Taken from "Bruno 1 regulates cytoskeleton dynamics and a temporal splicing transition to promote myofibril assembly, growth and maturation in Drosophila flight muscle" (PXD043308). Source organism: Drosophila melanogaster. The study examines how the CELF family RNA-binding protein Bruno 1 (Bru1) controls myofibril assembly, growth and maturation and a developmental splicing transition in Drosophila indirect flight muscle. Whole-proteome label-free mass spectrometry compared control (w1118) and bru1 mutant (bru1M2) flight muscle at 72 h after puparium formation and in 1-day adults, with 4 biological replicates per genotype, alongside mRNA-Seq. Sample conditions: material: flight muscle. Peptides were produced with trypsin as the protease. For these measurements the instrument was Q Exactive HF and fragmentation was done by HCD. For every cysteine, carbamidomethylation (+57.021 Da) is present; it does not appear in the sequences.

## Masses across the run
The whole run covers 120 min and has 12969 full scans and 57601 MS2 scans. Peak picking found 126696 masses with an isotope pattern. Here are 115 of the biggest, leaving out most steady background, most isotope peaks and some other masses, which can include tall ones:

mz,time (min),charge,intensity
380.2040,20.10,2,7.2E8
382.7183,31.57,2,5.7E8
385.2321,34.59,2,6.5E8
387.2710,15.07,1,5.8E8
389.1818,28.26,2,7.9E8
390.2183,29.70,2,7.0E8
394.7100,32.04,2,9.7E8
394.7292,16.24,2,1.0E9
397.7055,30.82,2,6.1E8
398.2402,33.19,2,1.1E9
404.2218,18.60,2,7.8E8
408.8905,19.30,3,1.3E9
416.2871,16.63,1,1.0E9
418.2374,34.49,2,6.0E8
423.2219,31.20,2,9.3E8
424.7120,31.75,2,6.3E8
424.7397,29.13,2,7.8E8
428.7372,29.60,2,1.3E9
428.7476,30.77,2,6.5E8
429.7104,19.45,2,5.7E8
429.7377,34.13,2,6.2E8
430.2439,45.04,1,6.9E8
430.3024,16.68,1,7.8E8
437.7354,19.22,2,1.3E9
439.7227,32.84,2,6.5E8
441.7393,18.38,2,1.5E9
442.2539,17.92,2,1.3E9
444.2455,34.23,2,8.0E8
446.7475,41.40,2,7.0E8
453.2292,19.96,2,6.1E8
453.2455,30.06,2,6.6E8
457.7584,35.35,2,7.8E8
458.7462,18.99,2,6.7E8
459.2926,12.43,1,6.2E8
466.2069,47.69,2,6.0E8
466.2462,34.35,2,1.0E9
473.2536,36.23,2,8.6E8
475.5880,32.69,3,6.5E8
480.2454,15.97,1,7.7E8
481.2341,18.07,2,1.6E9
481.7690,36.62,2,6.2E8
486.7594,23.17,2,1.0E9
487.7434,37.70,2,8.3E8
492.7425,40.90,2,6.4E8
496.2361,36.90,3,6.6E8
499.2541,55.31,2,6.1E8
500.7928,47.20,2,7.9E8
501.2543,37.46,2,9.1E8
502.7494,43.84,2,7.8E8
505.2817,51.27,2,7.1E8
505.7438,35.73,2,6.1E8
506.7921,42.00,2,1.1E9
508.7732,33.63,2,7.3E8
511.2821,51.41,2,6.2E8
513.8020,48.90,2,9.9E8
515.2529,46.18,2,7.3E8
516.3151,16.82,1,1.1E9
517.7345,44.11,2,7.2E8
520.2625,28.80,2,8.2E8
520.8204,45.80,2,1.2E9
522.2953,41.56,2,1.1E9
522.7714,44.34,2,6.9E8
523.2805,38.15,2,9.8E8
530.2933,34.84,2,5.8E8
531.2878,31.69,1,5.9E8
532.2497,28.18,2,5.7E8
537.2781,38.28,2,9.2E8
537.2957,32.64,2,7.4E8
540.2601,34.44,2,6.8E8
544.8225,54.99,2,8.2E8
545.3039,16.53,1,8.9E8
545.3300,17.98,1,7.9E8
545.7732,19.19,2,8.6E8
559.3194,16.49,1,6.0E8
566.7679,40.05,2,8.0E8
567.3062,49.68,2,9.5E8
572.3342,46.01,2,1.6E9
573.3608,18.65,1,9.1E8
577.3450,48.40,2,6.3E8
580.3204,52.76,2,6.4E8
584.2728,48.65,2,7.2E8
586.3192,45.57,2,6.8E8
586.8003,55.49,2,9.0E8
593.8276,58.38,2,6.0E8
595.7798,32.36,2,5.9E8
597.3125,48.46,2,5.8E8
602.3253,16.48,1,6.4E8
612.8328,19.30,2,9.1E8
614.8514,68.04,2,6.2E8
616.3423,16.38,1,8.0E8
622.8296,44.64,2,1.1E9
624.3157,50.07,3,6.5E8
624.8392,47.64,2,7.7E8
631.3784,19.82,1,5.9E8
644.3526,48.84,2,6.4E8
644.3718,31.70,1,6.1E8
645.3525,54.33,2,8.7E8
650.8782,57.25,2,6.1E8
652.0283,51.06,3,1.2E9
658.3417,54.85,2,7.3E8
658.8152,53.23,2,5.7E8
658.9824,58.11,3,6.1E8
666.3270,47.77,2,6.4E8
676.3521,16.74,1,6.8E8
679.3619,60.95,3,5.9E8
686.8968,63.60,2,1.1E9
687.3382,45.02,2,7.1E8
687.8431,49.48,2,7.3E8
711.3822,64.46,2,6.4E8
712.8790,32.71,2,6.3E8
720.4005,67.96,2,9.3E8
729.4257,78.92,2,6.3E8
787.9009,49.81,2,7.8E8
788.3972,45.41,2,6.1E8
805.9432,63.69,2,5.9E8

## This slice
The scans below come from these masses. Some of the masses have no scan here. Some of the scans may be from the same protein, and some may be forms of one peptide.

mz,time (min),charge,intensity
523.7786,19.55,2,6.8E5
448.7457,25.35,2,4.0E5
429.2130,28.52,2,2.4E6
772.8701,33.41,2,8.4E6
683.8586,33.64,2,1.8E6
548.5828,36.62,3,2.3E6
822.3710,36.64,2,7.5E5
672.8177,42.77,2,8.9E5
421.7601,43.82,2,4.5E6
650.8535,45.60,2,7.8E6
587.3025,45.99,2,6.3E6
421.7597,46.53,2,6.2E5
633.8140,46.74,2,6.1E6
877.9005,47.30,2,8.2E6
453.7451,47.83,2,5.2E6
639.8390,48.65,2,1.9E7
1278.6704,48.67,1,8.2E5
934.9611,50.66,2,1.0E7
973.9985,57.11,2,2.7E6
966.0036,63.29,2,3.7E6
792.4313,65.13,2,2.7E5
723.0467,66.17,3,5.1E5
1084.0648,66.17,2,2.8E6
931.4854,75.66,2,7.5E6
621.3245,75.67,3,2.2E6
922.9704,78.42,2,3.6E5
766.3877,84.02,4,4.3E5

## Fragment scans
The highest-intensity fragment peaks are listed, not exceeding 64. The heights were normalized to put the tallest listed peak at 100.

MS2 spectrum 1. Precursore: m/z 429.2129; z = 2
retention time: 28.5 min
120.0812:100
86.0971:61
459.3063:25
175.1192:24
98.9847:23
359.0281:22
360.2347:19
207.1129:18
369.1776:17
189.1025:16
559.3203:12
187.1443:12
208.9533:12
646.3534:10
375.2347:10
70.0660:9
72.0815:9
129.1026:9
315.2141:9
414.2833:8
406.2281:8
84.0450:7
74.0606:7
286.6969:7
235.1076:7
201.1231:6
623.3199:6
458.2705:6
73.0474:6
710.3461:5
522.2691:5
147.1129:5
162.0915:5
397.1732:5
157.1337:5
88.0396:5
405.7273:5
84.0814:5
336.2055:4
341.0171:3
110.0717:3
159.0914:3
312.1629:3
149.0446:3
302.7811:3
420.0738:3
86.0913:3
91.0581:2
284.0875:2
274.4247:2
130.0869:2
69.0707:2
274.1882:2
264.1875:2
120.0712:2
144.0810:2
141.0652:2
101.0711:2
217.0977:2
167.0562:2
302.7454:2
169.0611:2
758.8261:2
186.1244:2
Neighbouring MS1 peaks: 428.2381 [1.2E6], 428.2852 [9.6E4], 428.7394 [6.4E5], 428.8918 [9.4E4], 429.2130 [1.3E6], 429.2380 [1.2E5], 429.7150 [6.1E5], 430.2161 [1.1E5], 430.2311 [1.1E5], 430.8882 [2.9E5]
Proposed peptide: FSTM[Oxidation]TVR
How sure: 99%
Alternatives: none found
Protein: Titin (sls, Q9I7U4)
Fragment matches: 120.0812 (imm. F), 175.1192 (y1), 207.1129 (a2), 559.3203 (y5-CH4SO), 646.3534 (y6-CH4SO), 375.2347 (y3), 72.0815 (imm. V), 74.0606 (imm. T), 235.1076 (b2), 623.3199 (y5), 458.2705 (y4-CH4SO), 710.3461 (y6), 522.2691 (y4), 312.1629 (y5(2+)), 274.1882 (y2), 217.0977 (b2-H2O)

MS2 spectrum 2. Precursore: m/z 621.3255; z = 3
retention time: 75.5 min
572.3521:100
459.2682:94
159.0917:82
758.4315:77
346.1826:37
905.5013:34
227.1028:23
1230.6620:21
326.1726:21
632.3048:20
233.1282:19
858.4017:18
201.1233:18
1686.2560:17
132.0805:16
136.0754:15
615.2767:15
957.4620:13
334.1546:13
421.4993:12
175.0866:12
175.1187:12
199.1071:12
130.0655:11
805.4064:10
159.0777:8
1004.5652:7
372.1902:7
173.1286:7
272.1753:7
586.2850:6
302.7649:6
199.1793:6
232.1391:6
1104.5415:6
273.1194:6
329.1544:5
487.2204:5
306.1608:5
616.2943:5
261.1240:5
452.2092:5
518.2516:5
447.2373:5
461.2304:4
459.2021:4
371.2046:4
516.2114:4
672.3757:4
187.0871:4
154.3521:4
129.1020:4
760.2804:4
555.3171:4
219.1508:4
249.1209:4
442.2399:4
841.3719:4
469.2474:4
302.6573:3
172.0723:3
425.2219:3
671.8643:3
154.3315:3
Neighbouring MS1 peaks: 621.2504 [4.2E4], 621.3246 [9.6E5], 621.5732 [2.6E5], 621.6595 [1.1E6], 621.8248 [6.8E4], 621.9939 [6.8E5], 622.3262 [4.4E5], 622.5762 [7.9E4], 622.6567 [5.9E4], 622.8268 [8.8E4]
Proposed peptide: VTGNPYPEVFWLINGR
How sure: 99%
Alternatives: none found
Protein: Titin (sls, Q9I7U4)
Fragment matches: 572.3521 (y5), 459.2682 (y4), 159.0917 (imm. W), 758.4315 (y6), 346.1826 (y3), 905.5013 (y7), 227.1028 (internal PE), 1230.6620 (y10), 326.1726 (internal PEV), 632.3048 (b6), 233.1282 (internal PY-CO), 858.4017 (b8), 201.1233 (b2), 136.0754 (imm. Y), 615.2767 (b6-NH3), 957.4620 (b9), 334.1546 (internal FW), 175.1187 (y1), 199.1071 (internal PE-CO), 159.0777 (internal TG), 1004.5652 (y8), 372.1902 (b4), 173.1286 (a2), 586.2850 (internal PYPEV), 232.1391 (y2), 1104.5415 (b10), 273.1194 (internal TGN), 329.1544 (y3-NH3), 487.2204 (internal PYPE), 306.1608 (internal FW-CO), 261.1240 (internal PY), 452.2092 (b5-NH3), 447.2373 (internal FWL), 371.2046 (y6-NH3(2+)), 555.3171 (y5-NH3), 442.2399 (y4-NH3), 841.3719 (b8-NH3), 469.2474 (b5), 172.0723 (internal GN)

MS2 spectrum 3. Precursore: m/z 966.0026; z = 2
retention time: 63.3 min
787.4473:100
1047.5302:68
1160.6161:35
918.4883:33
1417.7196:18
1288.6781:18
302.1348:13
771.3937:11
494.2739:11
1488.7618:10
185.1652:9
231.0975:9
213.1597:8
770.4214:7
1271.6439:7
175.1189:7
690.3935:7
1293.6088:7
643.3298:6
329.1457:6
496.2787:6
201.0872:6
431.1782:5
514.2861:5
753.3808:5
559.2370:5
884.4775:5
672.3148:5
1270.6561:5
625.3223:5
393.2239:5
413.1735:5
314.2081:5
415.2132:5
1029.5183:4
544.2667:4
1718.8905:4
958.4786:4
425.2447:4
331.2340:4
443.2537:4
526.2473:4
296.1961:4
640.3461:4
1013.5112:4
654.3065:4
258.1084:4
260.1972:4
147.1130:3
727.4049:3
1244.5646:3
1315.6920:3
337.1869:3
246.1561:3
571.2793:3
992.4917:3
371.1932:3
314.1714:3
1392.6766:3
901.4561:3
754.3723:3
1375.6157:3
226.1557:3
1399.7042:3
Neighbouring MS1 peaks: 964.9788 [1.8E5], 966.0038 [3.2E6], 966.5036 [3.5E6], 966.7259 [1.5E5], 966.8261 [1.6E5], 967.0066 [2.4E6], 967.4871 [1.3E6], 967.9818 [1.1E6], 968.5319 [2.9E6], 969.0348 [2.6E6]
Proposed peptide: LVTEAEQIEMPPVTFAR
How sure: 99%
Alternatives: none found
Protein: GEO09602p1 (BcDNA:RH34302, Q9VDL5)
Fragment matches: 787.4473 (y7), 1047.5302 (y9), 1160.6161 (y10), 918.4883 (y8), 1417.7196 (y12), 1288.6781 (y11), 302.1348 (internal TEA), 771.3937 (b7), 494.2739 (y4), 1488.7618 (y13), 185.1652 (a2), 231.0975 (internal TE), 213.1597 (b2), 770.4214 (y7-NH3), 1271.6439 (y11-NH3), 175.1189 (y1), 690.3935 (y6), 643.3298 (b6), 329.1457 (internal AEQ), 496.2787 (b5-H2O), 201.0872 (internal EA), 431.1782 (internal TEAE), 514.2861 (b5), 753.3808 (b7-H2O), 884.4775 (b8), 1270.6561 (y11-H2O), 625.3223 (b6-H2O), 393.2239 (y3), 314.2081 (b3), 1029.5183 (y9-H2O), 425.2447 (b4-H2O), 443.2537 (b4), 296.1961 (b3-H2O), 1013.5112 (b9), 258.1084 (internal EQ), 246.1561 (y2), 371.1932 (internal EQI), 901.4561 (y8-NH3), 754.3723 (b7-NH3), 1399.7042 (y12-H2O)

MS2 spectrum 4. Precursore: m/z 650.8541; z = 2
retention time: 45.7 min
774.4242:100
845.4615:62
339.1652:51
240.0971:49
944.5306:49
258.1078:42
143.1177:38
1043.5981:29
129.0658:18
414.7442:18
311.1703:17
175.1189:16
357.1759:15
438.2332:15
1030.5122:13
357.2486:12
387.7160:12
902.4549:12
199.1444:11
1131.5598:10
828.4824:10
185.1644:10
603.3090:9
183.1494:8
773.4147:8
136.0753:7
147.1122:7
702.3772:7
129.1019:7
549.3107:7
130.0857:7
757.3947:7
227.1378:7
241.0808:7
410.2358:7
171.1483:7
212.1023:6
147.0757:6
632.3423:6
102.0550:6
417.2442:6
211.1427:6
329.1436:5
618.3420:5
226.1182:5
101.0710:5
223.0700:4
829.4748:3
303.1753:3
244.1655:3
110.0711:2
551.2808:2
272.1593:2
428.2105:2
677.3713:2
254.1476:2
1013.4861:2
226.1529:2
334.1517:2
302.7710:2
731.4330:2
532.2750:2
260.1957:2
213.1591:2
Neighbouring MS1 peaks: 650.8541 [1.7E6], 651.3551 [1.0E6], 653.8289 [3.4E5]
Proposed peptide: EQVVAPQFVQR
How sure: 99%
Alternatives: none found
Protein: Titin (sls, Q9I7U4)
Fragment matches: 774.4242 (y6), 845.4615 (y7), 339.1652 (b3-H2O), 240.0971 (b2-H2O), 944.5306 (y8), 258.1078 (b2), 1043.5981 (y9), 175.1189 (y1), 357.1759 (b3), 438.2332 (b4-H2O), 387.7160 (y6(2+)), 199.1444 (internal VV), 549.3107 (y4), 757.3947 (y6-NH3), 241.0808 (b2-NH3), 171.1483 (internal VV-CO), 102.0550 (a1), 226.1182 (internal PQ), 101.0710 (imm. Q), 303.1753 (y2), 677.3713 (y5)

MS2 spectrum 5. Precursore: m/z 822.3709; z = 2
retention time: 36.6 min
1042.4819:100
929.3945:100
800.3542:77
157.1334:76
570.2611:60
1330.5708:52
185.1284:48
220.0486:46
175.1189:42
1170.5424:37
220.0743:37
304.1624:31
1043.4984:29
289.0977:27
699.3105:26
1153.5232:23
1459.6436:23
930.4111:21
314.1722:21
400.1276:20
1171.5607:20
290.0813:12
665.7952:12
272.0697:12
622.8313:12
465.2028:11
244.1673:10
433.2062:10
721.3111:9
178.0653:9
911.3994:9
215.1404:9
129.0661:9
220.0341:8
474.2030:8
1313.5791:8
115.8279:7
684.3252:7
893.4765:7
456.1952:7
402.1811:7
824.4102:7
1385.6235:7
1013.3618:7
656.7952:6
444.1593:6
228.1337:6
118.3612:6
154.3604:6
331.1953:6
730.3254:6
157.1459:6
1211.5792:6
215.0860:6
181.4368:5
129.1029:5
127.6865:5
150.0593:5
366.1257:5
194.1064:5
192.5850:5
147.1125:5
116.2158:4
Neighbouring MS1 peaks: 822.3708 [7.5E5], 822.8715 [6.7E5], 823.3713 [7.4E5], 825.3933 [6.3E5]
Proposed peptide: ALECQLETEHEER
How sure: 99%
Alternatives: none found
Protein: Myosin heavy chain-like, isoform G (Mhcl, Q0KI67)
Fragment matches: 1042.4819 (y8), 929.3945 (y7), 800.3542 (y6), 157.1334 (a2), 570.2611 (y4), 1330.5708 (y10), 185.1284 (b2), 175.1189 (y1), 1170.5424 (y9), 304.1624 (y2), 289.0977 (internal CQ), 699.3105 (y5), 1153.5232 (y9-NH3), 314.1722 (b3), 290.0813 (internal EC), 665.7952 (y10(2+)), 272.0697 (internal EC-H2O), 465.2028 (y7(2+)), 433.2062 (y3), 721.3111 (y11-H2O(2+)), 474.2030 (b4), 456.1952 (b4-H2O), 402.1811 (internal CQL)

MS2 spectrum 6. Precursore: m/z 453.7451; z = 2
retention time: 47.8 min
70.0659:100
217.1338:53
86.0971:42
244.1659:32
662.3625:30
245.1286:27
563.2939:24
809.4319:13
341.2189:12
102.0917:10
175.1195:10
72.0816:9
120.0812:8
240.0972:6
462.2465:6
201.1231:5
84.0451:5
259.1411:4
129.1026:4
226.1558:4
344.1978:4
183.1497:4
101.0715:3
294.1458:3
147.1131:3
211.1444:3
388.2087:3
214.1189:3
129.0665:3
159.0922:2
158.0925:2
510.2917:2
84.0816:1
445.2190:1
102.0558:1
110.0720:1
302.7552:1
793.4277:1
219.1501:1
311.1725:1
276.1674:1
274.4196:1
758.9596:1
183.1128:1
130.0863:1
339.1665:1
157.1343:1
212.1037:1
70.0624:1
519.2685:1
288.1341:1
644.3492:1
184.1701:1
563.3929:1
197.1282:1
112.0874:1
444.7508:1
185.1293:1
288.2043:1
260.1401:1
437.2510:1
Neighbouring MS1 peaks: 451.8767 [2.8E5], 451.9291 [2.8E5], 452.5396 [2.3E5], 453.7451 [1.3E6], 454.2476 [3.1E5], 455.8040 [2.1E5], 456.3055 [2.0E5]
Proposed peptide: PFVTWTR
How sure: 99%
Alternatives: none found
Protein: Titin (sls, Q9I7U4)
Fragment matches: 70.0659 (imm. P), 217.1338 (a2), 662.3625 (y5), 245.1286 (b2), 563.2939 (y4), 809.4319 (y6), 175.1195 (y1), 72.0816 (imm. V), 120.0812 (imm. F), 462.2465 (y3), 201.1231 (internal VT), 259.1411 (y2-NH3), 344.1978 (b3), 159.0922 (imm. W), 158.0925 (y1-NH3), 445.2190 (y3-NH3), 276.1674 (y2), 183.1128 (internal VT-H2O), 288.1341 (internal TW), 644.3492 (y5-H2O), 112.0874 (imm. R-NH3), 260.1401 (internal TW-CO)

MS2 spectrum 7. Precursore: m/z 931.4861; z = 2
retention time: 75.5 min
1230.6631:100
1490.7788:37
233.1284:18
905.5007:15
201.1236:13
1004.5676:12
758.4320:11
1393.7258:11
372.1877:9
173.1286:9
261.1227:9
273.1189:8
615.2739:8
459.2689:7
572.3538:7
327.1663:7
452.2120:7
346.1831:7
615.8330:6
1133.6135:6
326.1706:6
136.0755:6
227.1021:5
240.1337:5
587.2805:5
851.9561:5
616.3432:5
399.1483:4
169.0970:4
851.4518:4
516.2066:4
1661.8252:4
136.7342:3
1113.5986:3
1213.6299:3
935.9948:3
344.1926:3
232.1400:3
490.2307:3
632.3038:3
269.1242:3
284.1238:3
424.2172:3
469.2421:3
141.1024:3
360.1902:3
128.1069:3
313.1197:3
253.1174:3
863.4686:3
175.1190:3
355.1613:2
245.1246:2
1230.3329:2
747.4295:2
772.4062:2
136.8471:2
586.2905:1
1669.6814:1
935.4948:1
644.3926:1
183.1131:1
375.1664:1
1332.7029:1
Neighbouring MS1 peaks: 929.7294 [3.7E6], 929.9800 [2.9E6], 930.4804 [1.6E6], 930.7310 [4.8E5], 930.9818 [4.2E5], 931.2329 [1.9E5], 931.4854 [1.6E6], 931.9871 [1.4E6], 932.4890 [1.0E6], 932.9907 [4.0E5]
Same neutral mass as scan 2, in a different charge state and at about the same time. Shared peaks include that scan's y2, y3, y4, y5, y6, y7, y8 and y10.
Proposed peptide: VTGNPYPEVFWLINGR
How sure: 99%
Alternatives: none found
Protein: Titin (sls, Q9I7U4)
Fragment matches: 1230.6631 (y10), 1490.7788 (y12), 233.1284 (internal PY-CO), 905.5007 (y7), 201.1236 (b2), 1004.5676 (y8), 758.4320 (y6), 1393.7258 (y11), 372.1877 (b4), 173.1286 (a2), 261.1227 (internal PY), 273.1189 (internal TGN), 615.2739 (b6-NH3), 459.2689 (y4), 572.3538 (y5), 452.2120 (b5-NH3), 346.1831 (y3), 615.8330 (y10(2+)), 1133.6135 (y9), 326.1706 (internal PEV), 136.0755 (imm. Y), 227.1021 (internal PE), 240.1337 (b3-H2O), 1213.6299 (y10-NH3), 344.1926 (a4), 232.1400 (y2), 632.3038 (b6), 269.1242 (internal GNP), 469.2421 (b5), 175.1190 (y1), 355.1613 (b4-NH3), 772.4062 (internal PEVFWL), 586.2905 (internal PYPEV), 183.1131 (b2-H2O), 375.1664 (internal NPY)

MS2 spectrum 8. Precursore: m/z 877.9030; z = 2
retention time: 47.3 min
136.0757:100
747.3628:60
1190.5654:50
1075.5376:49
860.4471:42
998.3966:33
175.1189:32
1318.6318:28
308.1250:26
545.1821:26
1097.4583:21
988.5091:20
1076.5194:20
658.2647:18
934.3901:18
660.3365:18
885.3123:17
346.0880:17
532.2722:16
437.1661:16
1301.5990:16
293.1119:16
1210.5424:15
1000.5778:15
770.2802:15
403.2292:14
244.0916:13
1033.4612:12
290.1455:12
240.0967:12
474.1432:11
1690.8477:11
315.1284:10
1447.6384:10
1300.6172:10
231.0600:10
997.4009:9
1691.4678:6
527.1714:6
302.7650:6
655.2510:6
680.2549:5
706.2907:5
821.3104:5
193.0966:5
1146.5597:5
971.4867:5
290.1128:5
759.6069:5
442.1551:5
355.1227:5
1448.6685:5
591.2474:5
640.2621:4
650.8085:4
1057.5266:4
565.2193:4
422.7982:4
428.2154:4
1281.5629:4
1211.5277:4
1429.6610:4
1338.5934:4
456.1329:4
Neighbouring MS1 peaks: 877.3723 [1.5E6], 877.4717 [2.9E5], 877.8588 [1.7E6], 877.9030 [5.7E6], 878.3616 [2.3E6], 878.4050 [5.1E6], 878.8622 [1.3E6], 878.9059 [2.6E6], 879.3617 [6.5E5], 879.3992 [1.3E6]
Proposed peptide: SGYEQDSQLSQELDR
How sure: 90%
Alternatives: none found
Protein: Titin (sls, Q9I7U4)
Fragment matches: 136.0757 (imm. Y), 747.3628 (y6), 1190.5654 (y10), 1075.5376 (y9), 860.4471 (y7), 175.1189 (y1), 1318.6318 (y11), 308.1250 (b3), 988.5091 (y8), 660.3365 (y5), 532.2722 (y4), 437.1661 (b4), 1301.5990 (y11-NH3), 293.1119 (internal YE), 403.2292 (y3), 244.0916 (internal QD), 290.1455 (y2), 1300.6172 (y11-H2O), 680.2549 (b6), 971.4867 (y8-NH3), 290.1128 (b3-H2O), 650.8085 (y11-H2O(2+)), 1057.5266 (y9-H2O), 565.2193 (b5), 1429.6610 (y12-H2O)

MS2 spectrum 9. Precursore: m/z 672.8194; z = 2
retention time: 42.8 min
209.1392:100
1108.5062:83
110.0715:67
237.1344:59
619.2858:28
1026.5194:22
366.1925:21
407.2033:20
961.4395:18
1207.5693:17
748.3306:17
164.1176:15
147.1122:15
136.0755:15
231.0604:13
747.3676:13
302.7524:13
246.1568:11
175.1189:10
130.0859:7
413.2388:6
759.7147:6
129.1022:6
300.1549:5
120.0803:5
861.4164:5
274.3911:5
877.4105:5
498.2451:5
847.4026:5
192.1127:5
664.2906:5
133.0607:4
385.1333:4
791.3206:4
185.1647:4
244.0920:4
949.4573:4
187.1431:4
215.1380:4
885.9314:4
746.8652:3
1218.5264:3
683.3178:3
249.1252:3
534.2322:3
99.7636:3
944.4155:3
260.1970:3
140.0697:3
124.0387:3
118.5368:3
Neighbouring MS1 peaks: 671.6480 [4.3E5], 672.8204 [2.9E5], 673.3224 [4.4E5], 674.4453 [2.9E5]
Proposed peptide: HVFNVEPDMTR
How sure: 99%
Alternatives: none found
Protein: Carnosine dipeptidase 2, isoform A (Cndp2, Q8MT58)
Fragment matches: 209.1392 (a2), 1108.5062 (y9), 110.0715 (imm. H), 237.1344 (b2), 619.2858 (y5), 366.1925 (b3-H2O), 407.2033 (y3), 961.4395 (y8), 1207.5693 (y10), 748.3306 (y6), 175.1189 (y1), 120.0803 (imm. F), 498.2451 (b4), 847.4026 (y7), 944.4155 (y8-NH3)

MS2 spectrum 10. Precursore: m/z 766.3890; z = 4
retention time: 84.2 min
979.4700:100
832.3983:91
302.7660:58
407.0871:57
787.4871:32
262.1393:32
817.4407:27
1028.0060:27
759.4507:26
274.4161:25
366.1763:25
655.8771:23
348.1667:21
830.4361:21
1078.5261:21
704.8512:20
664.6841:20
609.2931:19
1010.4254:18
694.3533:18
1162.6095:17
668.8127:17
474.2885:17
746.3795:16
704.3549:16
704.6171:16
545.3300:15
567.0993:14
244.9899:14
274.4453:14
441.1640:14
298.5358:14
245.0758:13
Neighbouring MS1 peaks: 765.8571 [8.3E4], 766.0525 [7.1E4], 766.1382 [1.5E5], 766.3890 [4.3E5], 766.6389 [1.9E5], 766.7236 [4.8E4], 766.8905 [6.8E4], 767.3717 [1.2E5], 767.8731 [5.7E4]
Proposed peptide: DLHSGVFGGTVHEAMPDLCHLLSILVDK as its M+2 isotope
How sure: 90%
Alternatives: none found
Protein: Carnosine dipeptidase 2, isoform A (Cndp2, Q8MT58)
Fragment matches: 787.4871 (y7), 262.1393 (y2), 366.1763 (b3), 655.8771 (y11(2+)), 348.1667 (b3-H2O), 609.2931 (b6), 668.8127 (b13(2+)), 474.2885 (y4)

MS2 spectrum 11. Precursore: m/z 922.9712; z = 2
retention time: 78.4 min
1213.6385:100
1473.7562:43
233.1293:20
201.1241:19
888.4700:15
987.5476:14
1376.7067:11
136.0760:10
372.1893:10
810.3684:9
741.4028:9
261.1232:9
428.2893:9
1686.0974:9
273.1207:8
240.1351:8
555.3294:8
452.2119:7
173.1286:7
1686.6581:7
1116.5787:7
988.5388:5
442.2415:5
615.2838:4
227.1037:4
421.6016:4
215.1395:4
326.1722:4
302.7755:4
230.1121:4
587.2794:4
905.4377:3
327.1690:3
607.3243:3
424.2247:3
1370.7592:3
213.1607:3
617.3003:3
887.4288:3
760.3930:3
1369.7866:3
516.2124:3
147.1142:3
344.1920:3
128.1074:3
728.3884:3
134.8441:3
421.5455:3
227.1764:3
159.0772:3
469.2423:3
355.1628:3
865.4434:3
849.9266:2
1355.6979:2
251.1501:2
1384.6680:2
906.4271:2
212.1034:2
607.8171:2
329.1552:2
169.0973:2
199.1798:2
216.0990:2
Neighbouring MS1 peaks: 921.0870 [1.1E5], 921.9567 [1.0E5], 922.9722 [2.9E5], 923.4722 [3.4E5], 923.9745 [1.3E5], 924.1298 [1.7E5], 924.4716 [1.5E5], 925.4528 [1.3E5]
Against scan 2, the neutral mass is about 17.03 Da lighter. Shared peaks include that scan's b2, b4 and b5. Moved by the same mass: scan 2's y3 to 329.1552, y4 to 442.2415, y5 to 555.3294, y6 to 741.4028, y7 to 888.4700.
Proposed peptide: VTGNPYPEVFWLIN[Ammonia-loss]GR
How sure: 70%
Alternatives: none found
Protein: Titin (sls, Q9I7U4), if the peptide is right
Fragment matches: 1213.6385 (y10), 1473.7562 (y12), 233.1293 (internal PY-CO), 201.1241 (b2), 888.4700 (y7), 987.5476 (y8), 1376.7067 (y11), 136.0760 (imm. Y), 372.1893 (b4), 741.4028 (y6), 261.1232 (internal PY), 273.1207 (internal TGN), 240.1351 (b3-H2O), 555.3294 (y5), 452.2119 (b5-NH3), 173.1286 (a2), 1116.5787 (y9), 442.2415 (y4), 615.2838 (b6-NH3), 227.1037 (internal PE), 326.1722 (internal PEV), 607.3243 (y10(2+)), 344.1920 (a4), 227.1764 (internal LI), 159.0772 (internal TG), 469.2423 (b5), 355.1628 (b4-NH3), 212.1034 (internal NP), 329.1552 (y3), 199.1798 (internal LI-CO)

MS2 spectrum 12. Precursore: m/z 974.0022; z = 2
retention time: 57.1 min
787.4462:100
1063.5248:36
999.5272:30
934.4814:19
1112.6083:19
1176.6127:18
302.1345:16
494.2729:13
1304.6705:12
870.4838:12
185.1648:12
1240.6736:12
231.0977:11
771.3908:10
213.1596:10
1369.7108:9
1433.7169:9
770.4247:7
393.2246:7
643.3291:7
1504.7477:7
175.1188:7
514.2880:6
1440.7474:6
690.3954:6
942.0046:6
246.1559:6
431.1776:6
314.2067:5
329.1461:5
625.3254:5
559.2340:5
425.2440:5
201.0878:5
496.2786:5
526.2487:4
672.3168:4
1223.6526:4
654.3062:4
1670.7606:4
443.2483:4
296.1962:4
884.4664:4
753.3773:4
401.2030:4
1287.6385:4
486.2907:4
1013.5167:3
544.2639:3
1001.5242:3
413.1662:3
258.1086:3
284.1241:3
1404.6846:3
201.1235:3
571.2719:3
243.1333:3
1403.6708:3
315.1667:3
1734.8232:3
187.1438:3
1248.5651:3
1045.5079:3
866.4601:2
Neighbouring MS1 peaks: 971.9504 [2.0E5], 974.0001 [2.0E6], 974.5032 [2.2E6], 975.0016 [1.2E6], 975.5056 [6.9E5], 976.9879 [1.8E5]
Compared with scan 3, this peptide measures about 16.00 Da heavier. Recurring here: that scan's b8, b9, y1, y2, y3, y4, y6 and y7. Moved by the same mass: scan 3's y8 to 934.4814, y9 to 1063.5248, y10 to 1176.6127, y11 to 1304.6705, y12 to 1433.7169.
Proposed peptide: LVTEAEQIEM[Oxidation]PPVTFAR
How sure: 99%
Alternatives: none found
Protein: GEO09602p1 (BcDNA:RH34302, Q9VDL5)
Fragment matches: 787.4462 (y7), 1063.5248 (y9), 999.5272 (y9-CH4SO), 934.4814 (y8), 1112.6083 (y10-CH4SO), 1176.6127 (y10), 302.1345 (internal TEA), 494.2729 (y4), 1304.6705 (y11), 870.4838 (y8-CH4SO), 185.1648 (a2), 1240.6736 (y11-CH4SO), 231.0977 (internal TE), 771.3908 (b7), 213.1596 (b2), 1369.7108 (y12-CH4SO), 1433.7169 (y12), 770.4247 (y7-NH3), 393.2246 (y3), 643.3291 (b6), 1504.7477 (y13), 175.1188 (y1), 514.2880 (b5), 1440.7474 (y13-CH4SO), 690.3954 (y6), 942.0046 (p-CH4SO(2+)), 246.1559 (y2), 431.1776 (internal TEAE), 314.2067 (b3), 329.1461 (internal AEQ), 625.3254 (b6-H2O), 425.2440 (b4-H2O), 201.0878 (internal EA), 496.2786 (b5-H2O), 443.2483 (b4), 296.1962 (b3-H2O), 884.4664 (b8), 753.3773 (b7-H2O), 401.2030 (internal VTEA), 1287.6385 (y11-NH3), 486.2907 (a5), 1013.5167 (b9), 258.1086 (internal EQ), 284.1241 (internal TEA-H2O), 201.1235 (internal VT), 243.1333 (internal IE), 1734.8232 (y15), 1045.5079 (y9-H2O), 866.4601 (b8-H2O)

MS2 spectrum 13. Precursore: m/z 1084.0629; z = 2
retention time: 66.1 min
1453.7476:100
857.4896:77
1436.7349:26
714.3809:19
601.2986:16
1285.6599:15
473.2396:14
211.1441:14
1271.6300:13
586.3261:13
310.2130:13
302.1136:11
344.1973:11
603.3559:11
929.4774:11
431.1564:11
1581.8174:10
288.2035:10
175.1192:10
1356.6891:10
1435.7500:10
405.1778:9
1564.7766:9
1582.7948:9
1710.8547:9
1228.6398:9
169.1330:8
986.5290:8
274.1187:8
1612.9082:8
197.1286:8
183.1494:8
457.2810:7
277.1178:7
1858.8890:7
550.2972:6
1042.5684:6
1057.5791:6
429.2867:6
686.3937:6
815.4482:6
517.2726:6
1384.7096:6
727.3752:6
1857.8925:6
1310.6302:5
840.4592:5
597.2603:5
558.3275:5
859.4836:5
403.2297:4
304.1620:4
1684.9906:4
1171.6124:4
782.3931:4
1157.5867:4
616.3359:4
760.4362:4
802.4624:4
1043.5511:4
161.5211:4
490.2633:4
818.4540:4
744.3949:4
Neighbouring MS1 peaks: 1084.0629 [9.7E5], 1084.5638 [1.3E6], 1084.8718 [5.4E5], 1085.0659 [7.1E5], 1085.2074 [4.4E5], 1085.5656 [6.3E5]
Proposed peptide: LPVFEQPAGGNAEPPLFVER
How sure: 99%
Alternatives: none found
Protein: a variant or close relative of Titin (sls, Q9I7U4)
Fragment matches: 1453.7476 (y14), 857.4896 (y7), 1436.7349 (y14-NH3), 714.3809 (b6), 601.2986 (internal PVFEQ), 1285.6599 (y12), 473.2396 (internal PVFE), 211.1441 (b2), 586.3261 (b5), 310.2130 (b3), 344.1973 (internal PVF), 929.4774 (y17(2+)), 1581.8174 (y15), 175.1192 (y1), 1356.6891 (y13), 1435.7500 (y14-H2O), 405.1778 (internal FEQ), 1564.7766 (y15-NH3), 1710.8547 (y16), 1228.6398 (y11), 169.1330 (internal PV-CO), 986.5290 (y8), 197.1286 (internal PV), 183.1494 (a2), 457.2810 (b4), 277.1178 (internal FE), 1858.8890 (y17 iso1), 550.2972 (y4), 1057.5791 (y9), 429.2867 (a4), 727.3752 (y14(2+)), 1857.8925 (y17), 1310.6302 (b13), 840.4592 (y7-NH3), 558.3275 (a5), 403.2297 (y3), 304.1620 (y2), 1171.6124 (y10), 782.3931 (y15-H2O(2+)), 760.4362 (y6)

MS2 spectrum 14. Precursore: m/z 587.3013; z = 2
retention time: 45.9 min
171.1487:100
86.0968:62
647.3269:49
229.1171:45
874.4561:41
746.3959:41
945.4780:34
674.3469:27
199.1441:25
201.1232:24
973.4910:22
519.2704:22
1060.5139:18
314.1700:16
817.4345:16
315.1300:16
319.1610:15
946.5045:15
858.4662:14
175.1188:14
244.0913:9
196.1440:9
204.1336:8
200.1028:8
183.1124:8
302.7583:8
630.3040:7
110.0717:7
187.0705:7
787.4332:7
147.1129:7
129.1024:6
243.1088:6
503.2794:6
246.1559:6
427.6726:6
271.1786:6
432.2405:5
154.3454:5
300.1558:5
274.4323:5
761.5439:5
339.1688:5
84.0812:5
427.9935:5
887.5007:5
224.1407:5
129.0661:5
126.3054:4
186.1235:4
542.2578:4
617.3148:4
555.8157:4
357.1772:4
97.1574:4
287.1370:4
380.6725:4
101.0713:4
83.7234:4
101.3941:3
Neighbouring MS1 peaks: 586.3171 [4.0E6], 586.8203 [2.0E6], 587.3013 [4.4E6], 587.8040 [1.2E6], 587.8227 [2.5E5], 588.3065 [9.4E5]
Proposed peptide: LDAGAVQCLAR
How sure: 90%
Alternatives: none found
Protein: Titin (sls, Q9I7U4)
Fragment matches: 86.0968 (imm. L/I), 647.3269 (y5), 229.1171 (b2), 874.4561 (y8), 746.3959 (y6), 201.1232 (a2), 519.2704 (y4), 1060.5139 (y10), 817.4345 (y7), 315.1300 (internal DAGA), 175.1188 (y1), 244.0913 (internal DAG), 200.1028 (internal AGA), 630.3040 (y5-NH3), 187.0705 (internal DA), 246.1559 (y2), 300.1558 (b3), 339.1688 (b4-H2O), 129.0661 (internal AG), 357.1772 (b4), 101.0713 (imm. Q)
Another precursor seems to contribute: VVDALGNAIDGK/2 at m/z 586.32, with 147.1129 (y1), 199.1441 (b2), 204.1336 (y2), 314.1700 (b3), 319.1610 (y3), 503.2794 (y5), 674.3469 (y7), 787.4332 (y8), 858.4662 (y9), 973.4910 (y10)

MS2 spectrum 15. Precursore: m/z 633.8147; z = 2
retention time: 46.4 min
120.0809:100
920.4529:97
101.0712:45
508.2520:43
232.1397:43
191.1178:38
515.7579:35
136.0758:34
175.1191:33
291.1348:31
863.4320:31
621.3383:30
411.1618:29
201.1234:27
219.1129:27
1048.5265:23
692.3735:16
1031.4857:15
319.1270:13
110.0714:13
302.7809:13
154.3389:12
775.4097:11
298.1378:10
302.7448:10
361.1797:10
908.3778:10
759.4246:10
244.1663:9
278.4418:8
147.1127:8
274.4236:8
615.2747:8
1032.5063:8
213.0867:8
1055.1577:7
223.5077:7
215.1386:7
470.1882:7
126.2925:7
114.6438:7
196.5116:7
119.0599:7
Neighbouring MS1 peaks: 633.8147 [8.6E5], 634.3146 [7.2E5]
Proposed peptide: FAQGGNALFEGR
How sure: 99%
Alternatives: none found
Protein: Titin (sls, Q9I7U4)
Fragment matches: 120.0809 (imm. F), 920.4529 (y9), 101.0712 (imm. Q), 508.2520 (y4), 232.1397 (y2), 191.1178 (a2), 515.7579 (y10-H2O(2+)), 175.1191 (y1), 863.4320 (y8), 621.3383 (y5), 219.1129 (b2), 1048.5265 (y10), 692.3735 (y6), 1031.4857 (y10-NH3), 361.1797 (y3)

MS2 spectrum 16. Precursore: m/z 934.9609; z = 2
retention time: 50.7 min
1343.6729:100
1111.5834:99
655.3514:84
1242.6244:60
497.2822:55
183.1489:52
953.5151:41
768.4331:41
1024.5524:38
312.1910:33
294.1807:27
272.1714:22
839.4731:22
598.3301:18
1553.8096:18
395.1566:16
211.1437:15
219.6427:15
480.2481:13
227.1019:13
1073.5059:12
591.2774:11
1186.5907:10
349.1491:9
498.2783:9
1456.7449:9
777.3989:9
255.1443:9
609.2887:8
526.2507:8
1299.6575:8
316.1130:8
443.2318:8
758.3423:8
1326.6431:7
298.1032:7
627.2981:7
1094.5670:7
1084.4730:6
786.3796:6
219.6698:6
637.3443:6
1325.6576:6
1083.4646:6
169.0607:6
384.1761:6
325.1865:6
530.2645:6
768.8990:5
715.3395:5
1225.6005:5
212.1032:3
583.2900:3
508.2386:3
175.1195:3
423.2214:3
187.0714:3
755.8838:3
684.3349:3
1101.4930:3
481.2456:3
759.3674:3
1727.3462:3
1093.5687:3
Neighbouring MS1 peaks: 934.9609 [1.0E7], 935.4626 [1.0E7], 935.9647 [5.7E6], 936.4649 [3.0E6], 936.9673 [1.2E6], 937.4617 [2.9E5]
Proposed peptide: EGEPITMSANAIGTPQPR
How sure: 99%
Alternatives: none found
Protein: Titin (sls, Q9I7U4)
Fragment matches: 1343.6729 (y13), 1111.5834 (y11), 655.3514 (y6), 1242.6244 (y12), 497.2822 (y4), 183.1489 (internal PI-CO), 953.5151 (y9), 768.4331 (y7), 1024.5524 (y10), 312.1910 (internal PIT), 294.1807 (internal PIT-H2O), 272.1714 (y2), 839.4731 (y8), 598.3301 (y5), 1553.8096 (y15), 395.1566 (b4-H2O), 211.1437 (internal PI), 227.1019 (internal EP), 1456.7449 (y14), 255.1443 (y2-NH3), 609.2887 (b6-H2O), 526.2507 (b5), 316.1130 (b3), 443.2318 (internal PITM), 758.3423 (b7), 1326.6431 (y13-NH3), 298.1032 (b3-H2O), 627.2981 (b6), 1094.5670 (y11-NH3), 637.3443 (y6-H2O), 1325.6576 (y13-H2O), 169.0607 (b2-H2O), 530.2645 (internal PITMS), 768.8990 (y15-NH3(2+)), 1225.6005 (y12-NH3), 508.2386 (b5-H2O), 175.1195 (y1), 187.0714 (b2), 1101.4930 (b11), 1093.5687 (y11-H2O)

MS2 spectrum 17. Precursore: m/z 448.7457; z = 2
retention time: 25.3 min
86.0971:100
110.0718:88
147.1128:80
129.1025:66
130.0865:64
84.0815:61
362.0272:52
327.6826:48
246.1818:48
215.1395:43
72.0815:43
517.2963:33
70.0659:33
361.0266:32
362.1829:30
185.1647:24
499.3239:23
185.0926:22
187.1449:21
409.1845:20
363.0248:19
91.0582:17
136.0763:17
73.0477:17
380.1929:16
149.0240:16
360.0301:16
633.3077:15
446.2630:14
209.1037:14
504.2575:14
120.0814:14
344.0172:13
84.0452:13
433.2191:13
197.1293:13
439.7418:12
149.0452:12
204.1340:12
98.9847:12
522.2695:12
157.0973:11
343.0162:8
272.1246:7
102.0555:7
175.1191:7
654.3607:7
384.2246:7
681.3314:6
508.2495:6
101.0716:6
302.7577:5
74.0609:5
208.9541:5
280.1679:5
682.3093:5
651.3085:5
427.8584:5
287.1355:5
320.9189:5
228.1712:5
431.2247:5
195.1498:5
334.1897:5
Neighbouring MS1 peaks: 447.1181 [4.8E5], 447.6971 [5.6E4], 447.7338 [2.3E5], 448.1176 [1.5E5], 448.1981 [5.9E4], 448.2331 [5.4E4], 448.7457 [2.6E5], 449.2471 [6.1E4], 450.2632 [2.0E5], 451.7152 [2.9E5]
Proposed peptide: DPGQPVVGK
How sure: 35%
Alternatives: none found
Protein: Sphingosine-1-phosphate lyase (Sply, Q9V7Y2), if the peptide is right
Fragment matches: 147.1128 (y1), 129.1025 (y1-H2O), 130.0865 (y1-NH3), 84.0815 (imm. K-NH3), 72.0815 (imm. V), 70.0659 (imm. P), 499.3239 (y5), 185.0926 (a2), 380.1929 (internal PGQP), 84.0452 (imm. Q-NH3), 439.7418 (p-H2O(2+)), 204.1340 (y2), 101.0716 (imm. Q), 334.1897 (y7-NH3(2+))

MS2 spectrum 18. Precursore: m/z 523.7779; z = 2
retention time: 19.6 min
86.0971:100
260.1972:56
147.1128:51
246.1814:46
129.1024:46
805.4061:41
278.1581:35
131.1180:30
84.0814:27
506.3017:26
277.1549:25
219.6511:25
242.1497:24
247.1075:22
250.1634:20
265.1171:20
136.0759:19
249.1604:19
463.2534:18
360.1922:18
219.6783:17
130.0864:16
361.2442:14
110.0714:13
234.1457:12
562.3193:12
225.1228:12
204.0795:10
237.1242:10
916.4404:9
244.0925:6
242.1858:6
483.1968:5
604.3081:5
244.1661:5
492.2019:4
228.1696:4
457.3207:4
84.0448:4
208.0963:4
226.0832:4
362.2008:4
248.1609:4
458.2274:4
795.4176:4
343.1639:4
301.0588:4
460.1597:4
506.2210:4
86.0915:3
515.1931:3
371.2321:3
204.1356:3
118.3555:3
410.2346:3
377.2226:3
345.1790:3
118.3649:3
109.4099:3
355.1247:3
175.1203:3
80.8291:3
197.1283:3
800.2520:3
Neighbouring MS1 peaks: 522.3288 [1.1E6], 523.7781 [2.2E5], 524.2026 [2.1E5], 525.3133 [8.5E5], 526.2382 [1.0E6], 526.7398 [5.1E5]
Proposed peptide: LQNEVTQSK
How sure: 99%
Alternatives: none found
Protein: Myosin heavy chain-like, isoform G (Mhcl, Q0KI67)
Fragment matches: 86.0971 (imm. L/I), 147.1128 (y1), 129.1024 (y1-H2O), 805.4061 (y7), 84.0814 (imm. K-NH3), 242.1497 (b2), 463.2534 (y4), 130.0864 (y1-NH3), 234.1457 (y2), 562.3193 (y5), 225.1228 (b2-NH3), 916.4404 (y8-NH3), 84.0448 (imm. E-H2O), 362.2008 (y3), 458.2274 (y8-H2O(2+)), 343.1639 (internal NEV), 345.1790 (y3-NH3)

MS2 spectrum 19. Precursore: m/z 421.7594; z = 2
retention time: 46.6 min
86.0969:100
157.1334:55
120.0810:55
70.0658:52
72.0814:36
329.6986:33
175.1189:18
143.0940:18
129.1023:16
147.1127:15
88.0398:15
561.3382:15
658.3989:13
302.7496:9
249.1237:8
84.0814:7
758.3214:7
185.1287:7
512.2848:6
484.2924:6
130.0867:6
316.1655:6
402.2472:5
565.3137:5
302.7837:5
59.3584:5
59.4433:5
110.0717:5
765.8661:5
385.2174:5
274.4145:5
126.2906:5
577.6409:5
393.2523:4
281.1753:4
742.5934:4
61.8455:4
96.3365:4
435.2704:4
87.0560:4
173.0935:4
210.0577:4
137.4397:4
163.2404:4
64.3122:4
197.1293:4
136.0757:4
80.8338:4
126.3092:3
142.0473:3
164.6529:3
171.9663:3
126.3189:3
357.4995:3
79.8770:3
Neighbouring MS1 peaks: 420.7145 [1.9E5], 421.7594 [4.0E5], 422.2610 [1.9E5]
Proposed peptide: ALPPAFVK
How sure: 85%
Alternatives: none found
Protein: Titin (sls, Q9I7U4)
Fragment matches: 86.0969 (imm. L/I), 157.1334 (a2), 120.0810 (imm. F), 70.0658 (imm. P), 72.0814 (imm. V), 329.6986 (y6(2+)), 129.1023 (y1-H2O), 147.1127 (y1), 561.3382 (y5), 658.3989 (y6), 84.0814 (imm. K-NH3), 185.1287 (b2), 512.2848 (internal PPAFV), 130.0867 (y1-NH3), 316.1655 (internal PAF), 393.2523 (y3), 281.1753 (y5(2+))

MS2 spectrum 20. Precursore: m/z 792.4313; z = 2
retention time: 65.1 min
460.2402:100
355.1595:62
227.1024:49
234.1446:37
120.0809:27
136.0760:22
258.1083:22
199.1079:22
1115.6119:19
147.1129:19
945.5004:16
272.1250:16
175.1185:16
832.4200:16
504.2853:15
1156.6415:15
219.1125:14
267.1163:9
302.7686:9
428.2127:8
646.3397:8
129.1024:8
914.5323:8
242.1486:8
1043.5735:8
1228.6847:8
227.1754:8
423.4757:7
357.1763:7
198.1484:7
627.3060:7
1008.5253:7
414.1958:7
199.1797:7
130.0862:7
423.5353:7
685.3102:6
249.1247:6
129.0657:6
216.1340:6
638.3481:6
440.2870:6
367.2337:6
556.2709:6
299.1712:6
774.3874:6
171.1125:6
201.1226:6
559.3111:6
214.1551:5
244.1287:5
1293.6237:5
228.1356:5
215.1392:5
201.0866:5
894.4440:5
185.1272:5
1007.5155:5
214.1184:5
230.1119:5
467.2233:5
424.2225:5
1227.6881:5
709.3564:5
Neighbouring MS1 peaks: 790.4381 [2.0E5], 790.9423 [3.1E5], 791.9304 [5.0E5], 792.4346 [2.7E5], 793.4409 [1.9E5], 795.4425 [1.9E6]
Proposed peptide: AGEVAIEAQLNVLEK
How sure: 90%
Alternatives: none found
Protein: Titin (sls, Q9I7U4)
Fragment matches: 258.1083 (b3), 147.1129 (y1), 428.2127 (b5), 129.1024 (y1-H2O), 914.5323 (y8), 1043.5735 (y9), 357.1763 (b4), 130.0862 (y1-NH3), 129.0657 (b2), 230.1119 (a3), 1227.6881 (y11)
Another precursor seems to contribute: PEQLGLLWSVPESK/2 at m/z 791.93, with 227.1024 (b2), 234.1446 (y2), 355.1595 (b3), 460.2402 (y4), 559.3111 (y5), 638.3481 (b6), 646.3397 (y6), 832.4200 (y7), 945.5004 (y8), 1115.6119 (y10), 1228.6847 (y11)

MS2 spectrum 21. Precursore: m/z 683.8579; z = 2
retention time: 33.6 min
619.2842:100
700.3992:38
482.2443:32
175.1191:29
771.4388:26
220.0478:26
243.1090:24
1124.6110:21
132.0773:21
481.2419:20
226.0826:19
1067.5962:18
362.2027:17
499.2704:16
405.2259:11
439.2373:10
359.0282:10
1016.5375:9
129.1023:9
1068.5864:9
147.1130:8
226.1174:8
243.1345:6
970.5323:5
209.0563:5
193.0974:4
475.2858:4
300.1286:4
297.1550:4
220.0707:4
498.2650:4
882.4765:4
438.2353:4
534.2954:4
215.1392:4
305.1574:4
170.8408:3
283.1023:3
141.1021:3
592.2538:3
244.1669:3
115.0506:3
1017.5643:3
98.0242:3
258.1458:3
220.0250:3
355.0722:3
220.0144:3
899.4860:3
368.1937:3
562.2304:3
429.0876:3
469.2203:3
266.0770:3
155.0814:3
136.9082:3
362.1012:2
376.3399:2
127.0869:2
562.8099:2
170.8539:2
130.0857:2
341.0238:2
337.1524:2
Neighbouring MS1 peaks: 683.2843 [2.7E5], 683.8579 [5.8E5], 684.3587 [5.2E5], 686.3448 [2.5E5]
Proposed peptide: NQGPAQAPQISQK
How sure: 99%
Alternatives: none found
Protein: Titin (sls, Q9I7U4)
Fragment matches: 700.3992 (y6), 771.4388 (y7), 243.1090 (b2), 1124.6110 (y11), 226.0826 (b2-NH3), 1067.5962 (y10), 362.2027 (y3), 129.1023 (y1-H2O), 147.1130 (y1), 226.1174 (internal GPA), 970.5323 (y9), 475.2858 (y4), 300.1286 (b3), 297.1550 (internal PAQ), 882.4765 (y8-NH3), 534.2954 (y10(2+)), 283.1023 (b3-NH3), 258.1458 (y2-NH3), 899.4860 (y8), 368.1937 (internal PAQA), 562.8099 (y11(2+)), 130.0857 (y1-NH3)

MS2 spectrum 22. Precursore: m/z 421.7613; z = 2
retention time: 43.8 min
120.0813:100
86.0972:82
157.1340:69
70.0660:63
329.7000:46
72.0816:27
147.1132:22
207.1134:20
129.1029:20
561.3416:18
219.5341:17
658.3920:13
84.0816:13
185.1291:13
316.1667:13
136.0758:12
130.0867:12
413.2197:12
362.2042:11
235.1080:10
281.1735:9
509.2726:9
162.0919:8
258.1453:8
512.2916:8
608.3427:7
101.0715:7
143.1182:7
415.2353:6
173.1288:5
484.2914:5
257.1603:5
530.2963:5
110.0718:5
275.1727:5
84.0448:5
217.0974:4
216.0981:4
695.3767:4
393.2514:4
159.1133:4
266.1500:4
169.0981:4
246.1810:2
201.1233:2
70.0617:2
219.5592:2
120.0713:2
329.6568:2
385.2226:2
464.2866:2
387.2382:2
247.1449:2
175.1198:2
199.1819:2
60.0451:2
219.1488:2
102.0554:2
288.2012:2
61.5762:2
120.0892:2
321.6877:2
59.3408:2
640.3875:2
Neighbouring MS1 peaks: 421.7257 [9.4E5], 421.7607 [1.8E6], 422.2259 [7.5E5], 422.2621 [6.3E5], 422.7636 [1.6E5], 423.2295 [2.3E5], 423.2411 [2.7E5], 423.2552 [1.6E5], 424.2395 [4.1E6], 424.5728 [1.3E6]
The same precursor as scan 19, but 3 min earlier. Shared peaks include that scan's b2, y1, y3, y5, y5(2+), y6 and y6(2+).
Proposed peptide: ALPPAFVK
How sure: 99%
Alternatives: none found
Protein: Titin (sls, Q9I7U4)
Fragment matches: 120.0813 (imm. F), 86.0972 (imm. L/I), 157.1340 (a2), 70.0660 (imm. P), 329.7000 (y6(2+)), 72.0816 (imm. V), 147.1132 (y1), 129.1029 (y1-H2O), 561.3416 (y5), 658.3920 (y6), 84.0816 (imm. K-NH3), 185.1291 (b2), 316.1667 (internal PAF), 130.0867 (y1-NH3), 413.2197 (internal PPAF), 281.1735 (y5(2+)), 415.2353 (internal PAFV), 393.2514 (y3), 266.1500 (internal PPA), 169.0981 (internal PA), 246.1810 (y2), 464.2866 (y4), 247.1449 (internal FV), 219.1488 (internal FV-CO)

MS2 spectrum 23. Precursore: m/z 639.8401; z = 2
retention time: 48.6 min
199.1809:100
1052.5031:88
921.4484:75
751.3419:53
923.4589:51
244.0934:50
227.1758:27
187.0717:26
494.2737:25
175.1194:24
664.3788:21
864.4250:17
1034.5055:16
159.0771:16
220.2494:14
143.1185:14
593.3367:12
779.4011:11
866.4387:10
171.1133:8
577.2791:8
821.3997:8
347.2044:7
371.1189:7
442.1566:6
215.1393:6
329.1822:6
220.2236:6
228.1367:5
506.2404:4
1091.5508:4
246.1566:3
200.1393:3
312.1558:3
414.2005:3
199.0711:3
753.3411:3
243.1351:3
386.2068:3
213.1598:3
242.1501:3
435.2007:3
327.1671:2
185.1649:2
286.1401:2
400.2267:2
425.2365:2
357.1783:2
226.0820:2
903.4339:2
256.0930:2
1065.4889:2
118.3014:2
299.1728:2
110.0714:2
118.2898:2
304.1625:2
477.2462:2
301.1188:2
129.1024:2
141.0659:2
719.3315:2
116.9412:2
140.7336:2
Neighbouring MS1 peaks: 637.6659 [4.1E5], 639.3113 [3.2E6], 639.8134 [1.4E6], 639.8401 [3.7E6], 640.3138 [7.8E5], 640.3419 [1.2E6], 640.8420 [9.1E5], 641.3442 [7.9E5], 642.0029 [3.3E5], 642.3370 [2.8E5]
Proposed peptide: LIEGSDAVFTAR
How sure: 99%
Alternatives: none found
Protein: Titin (sls, Q9I7U4)
Fragment matches: 199.1809 (a2), 1052.5031 (y10), 923.4589 (y9), 227.1758 (b2), 494.2737 (y4), 175.1194 (y1), 664.3788 (y6), 143.1185 (internal AV-CO), 593.3367 (y5), 779.4011 (y7), 866.4387 (y8), 171.1133 (internal AV), 347.2044 (y3), 215.1393 (internal IE-CO), 246.1566 (y2), 243.1351 (internal IE), 286.1401 (internal DAV), 477.2462 (y4-NH3)
Another precursor seems to contribute: DAGLGLSSAAMER/2 at m/z 639.31, with 187.0717 (b2), 244.0934 (b3), 304.1625 (y2), 357.1783 (b4), 414.2005 (b5), 435.2007 (y3), 506.2404 (y4), 577.2791 (y5), 751.3419 (y7), 864.4250 (y8), 921.4484 (y9), 1091.5508 (y11)

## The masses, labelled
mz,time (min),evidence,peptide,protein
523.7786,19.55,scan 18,LQNEVTQSK,Mhcl
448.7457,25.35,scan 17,DPGQPVVGK (only a guess),"Sply, if the peptide is right"
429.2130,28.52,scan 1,FSTM[Oxidation]TVR,sls
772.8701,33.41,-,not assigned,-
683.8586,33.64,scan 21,NQGPAQAPQISQK,sls
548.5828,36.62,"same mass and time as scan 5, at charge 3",ALECQLETEHEER,Mhcl
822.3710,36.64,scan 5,ALECQLETEHEER,Mhcl
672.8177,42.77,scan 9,HVFNVEPDMTR,Cndp2
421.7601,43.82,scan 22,ALPPAFVK,sls
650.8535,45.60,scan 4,EQVVAPQFVQR,sls
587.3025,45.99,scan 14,LDAGAVQCLAR,sls
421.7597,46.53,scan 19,ALPPAFVK,sls
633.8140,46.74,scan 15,FAQGGNALFEGR,sls
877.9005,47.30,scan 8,SGYEQDSQLSQELDR,sls
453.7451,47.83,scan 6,PFVTWTR,sls
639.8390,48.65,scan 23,LIEGSDAVFTAR,sls
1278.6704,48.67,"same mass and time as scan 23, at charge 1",LIEGSDAVFTAR,sls
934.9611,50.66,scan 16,EGEPITMSANAIGTPQPR,sls
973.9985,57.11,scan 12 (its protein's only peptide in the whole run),LVTEAEQIEM[Oxidation]PPVTFAR,GEO09602p1 (Q9VDL5) (rests on one peptide)
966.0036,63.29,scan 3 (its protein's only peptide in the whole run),LVTEAEQIEMPPVTFAR,GEO09602p1 (Q9VDL5) (rests on one peptide)
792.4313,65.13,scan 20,AGEVAIEAQLNVLEK,sls
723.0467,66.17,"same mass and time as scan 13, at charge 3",LPVFEQPAGGNAEPPLFVER,a variant or close relative of sls
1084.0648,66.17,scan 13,LPVFEQPAGGNAEPPLFVER,a variant or close relative of sls
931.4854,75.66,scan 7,VTGNPYPEVFWLINGR,sls
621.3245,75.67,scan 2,VTGNPYPEVFWLINGR,sls
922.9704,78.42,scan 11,VTGNPYPEVFWLIN[Ammonia-loss]GR (uncertain),"sls, if the peptide is right"
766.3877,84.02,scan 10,DLHSGVFGGTVHEAMPDLCHLLSILVDK as its M+2 isotope,Cndp2

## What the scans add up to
- Scans 1, 2, 4, 6, 7, 8, 13, 14, 15, 16, 19, 20, 21, 22 and 23: 13 peptides of Titin (sls, Q9I7U4) or of its close relatives. Scan 11 may belong here too.
- Scans 5 and 18: 2 peptides of Myosin heavy chain-like, isoform G (Mhcl, Q0KI67). These scans cover residues 1744-1756 and 1994-2002 of its 2160 residues.
- Scans 9 and 10: 2 peptides of Carnosine dipeptidase 2, isoform A (Cndp2, Q8MT58). These scans cover residues 230-257 and 408-418 of its 478 residues.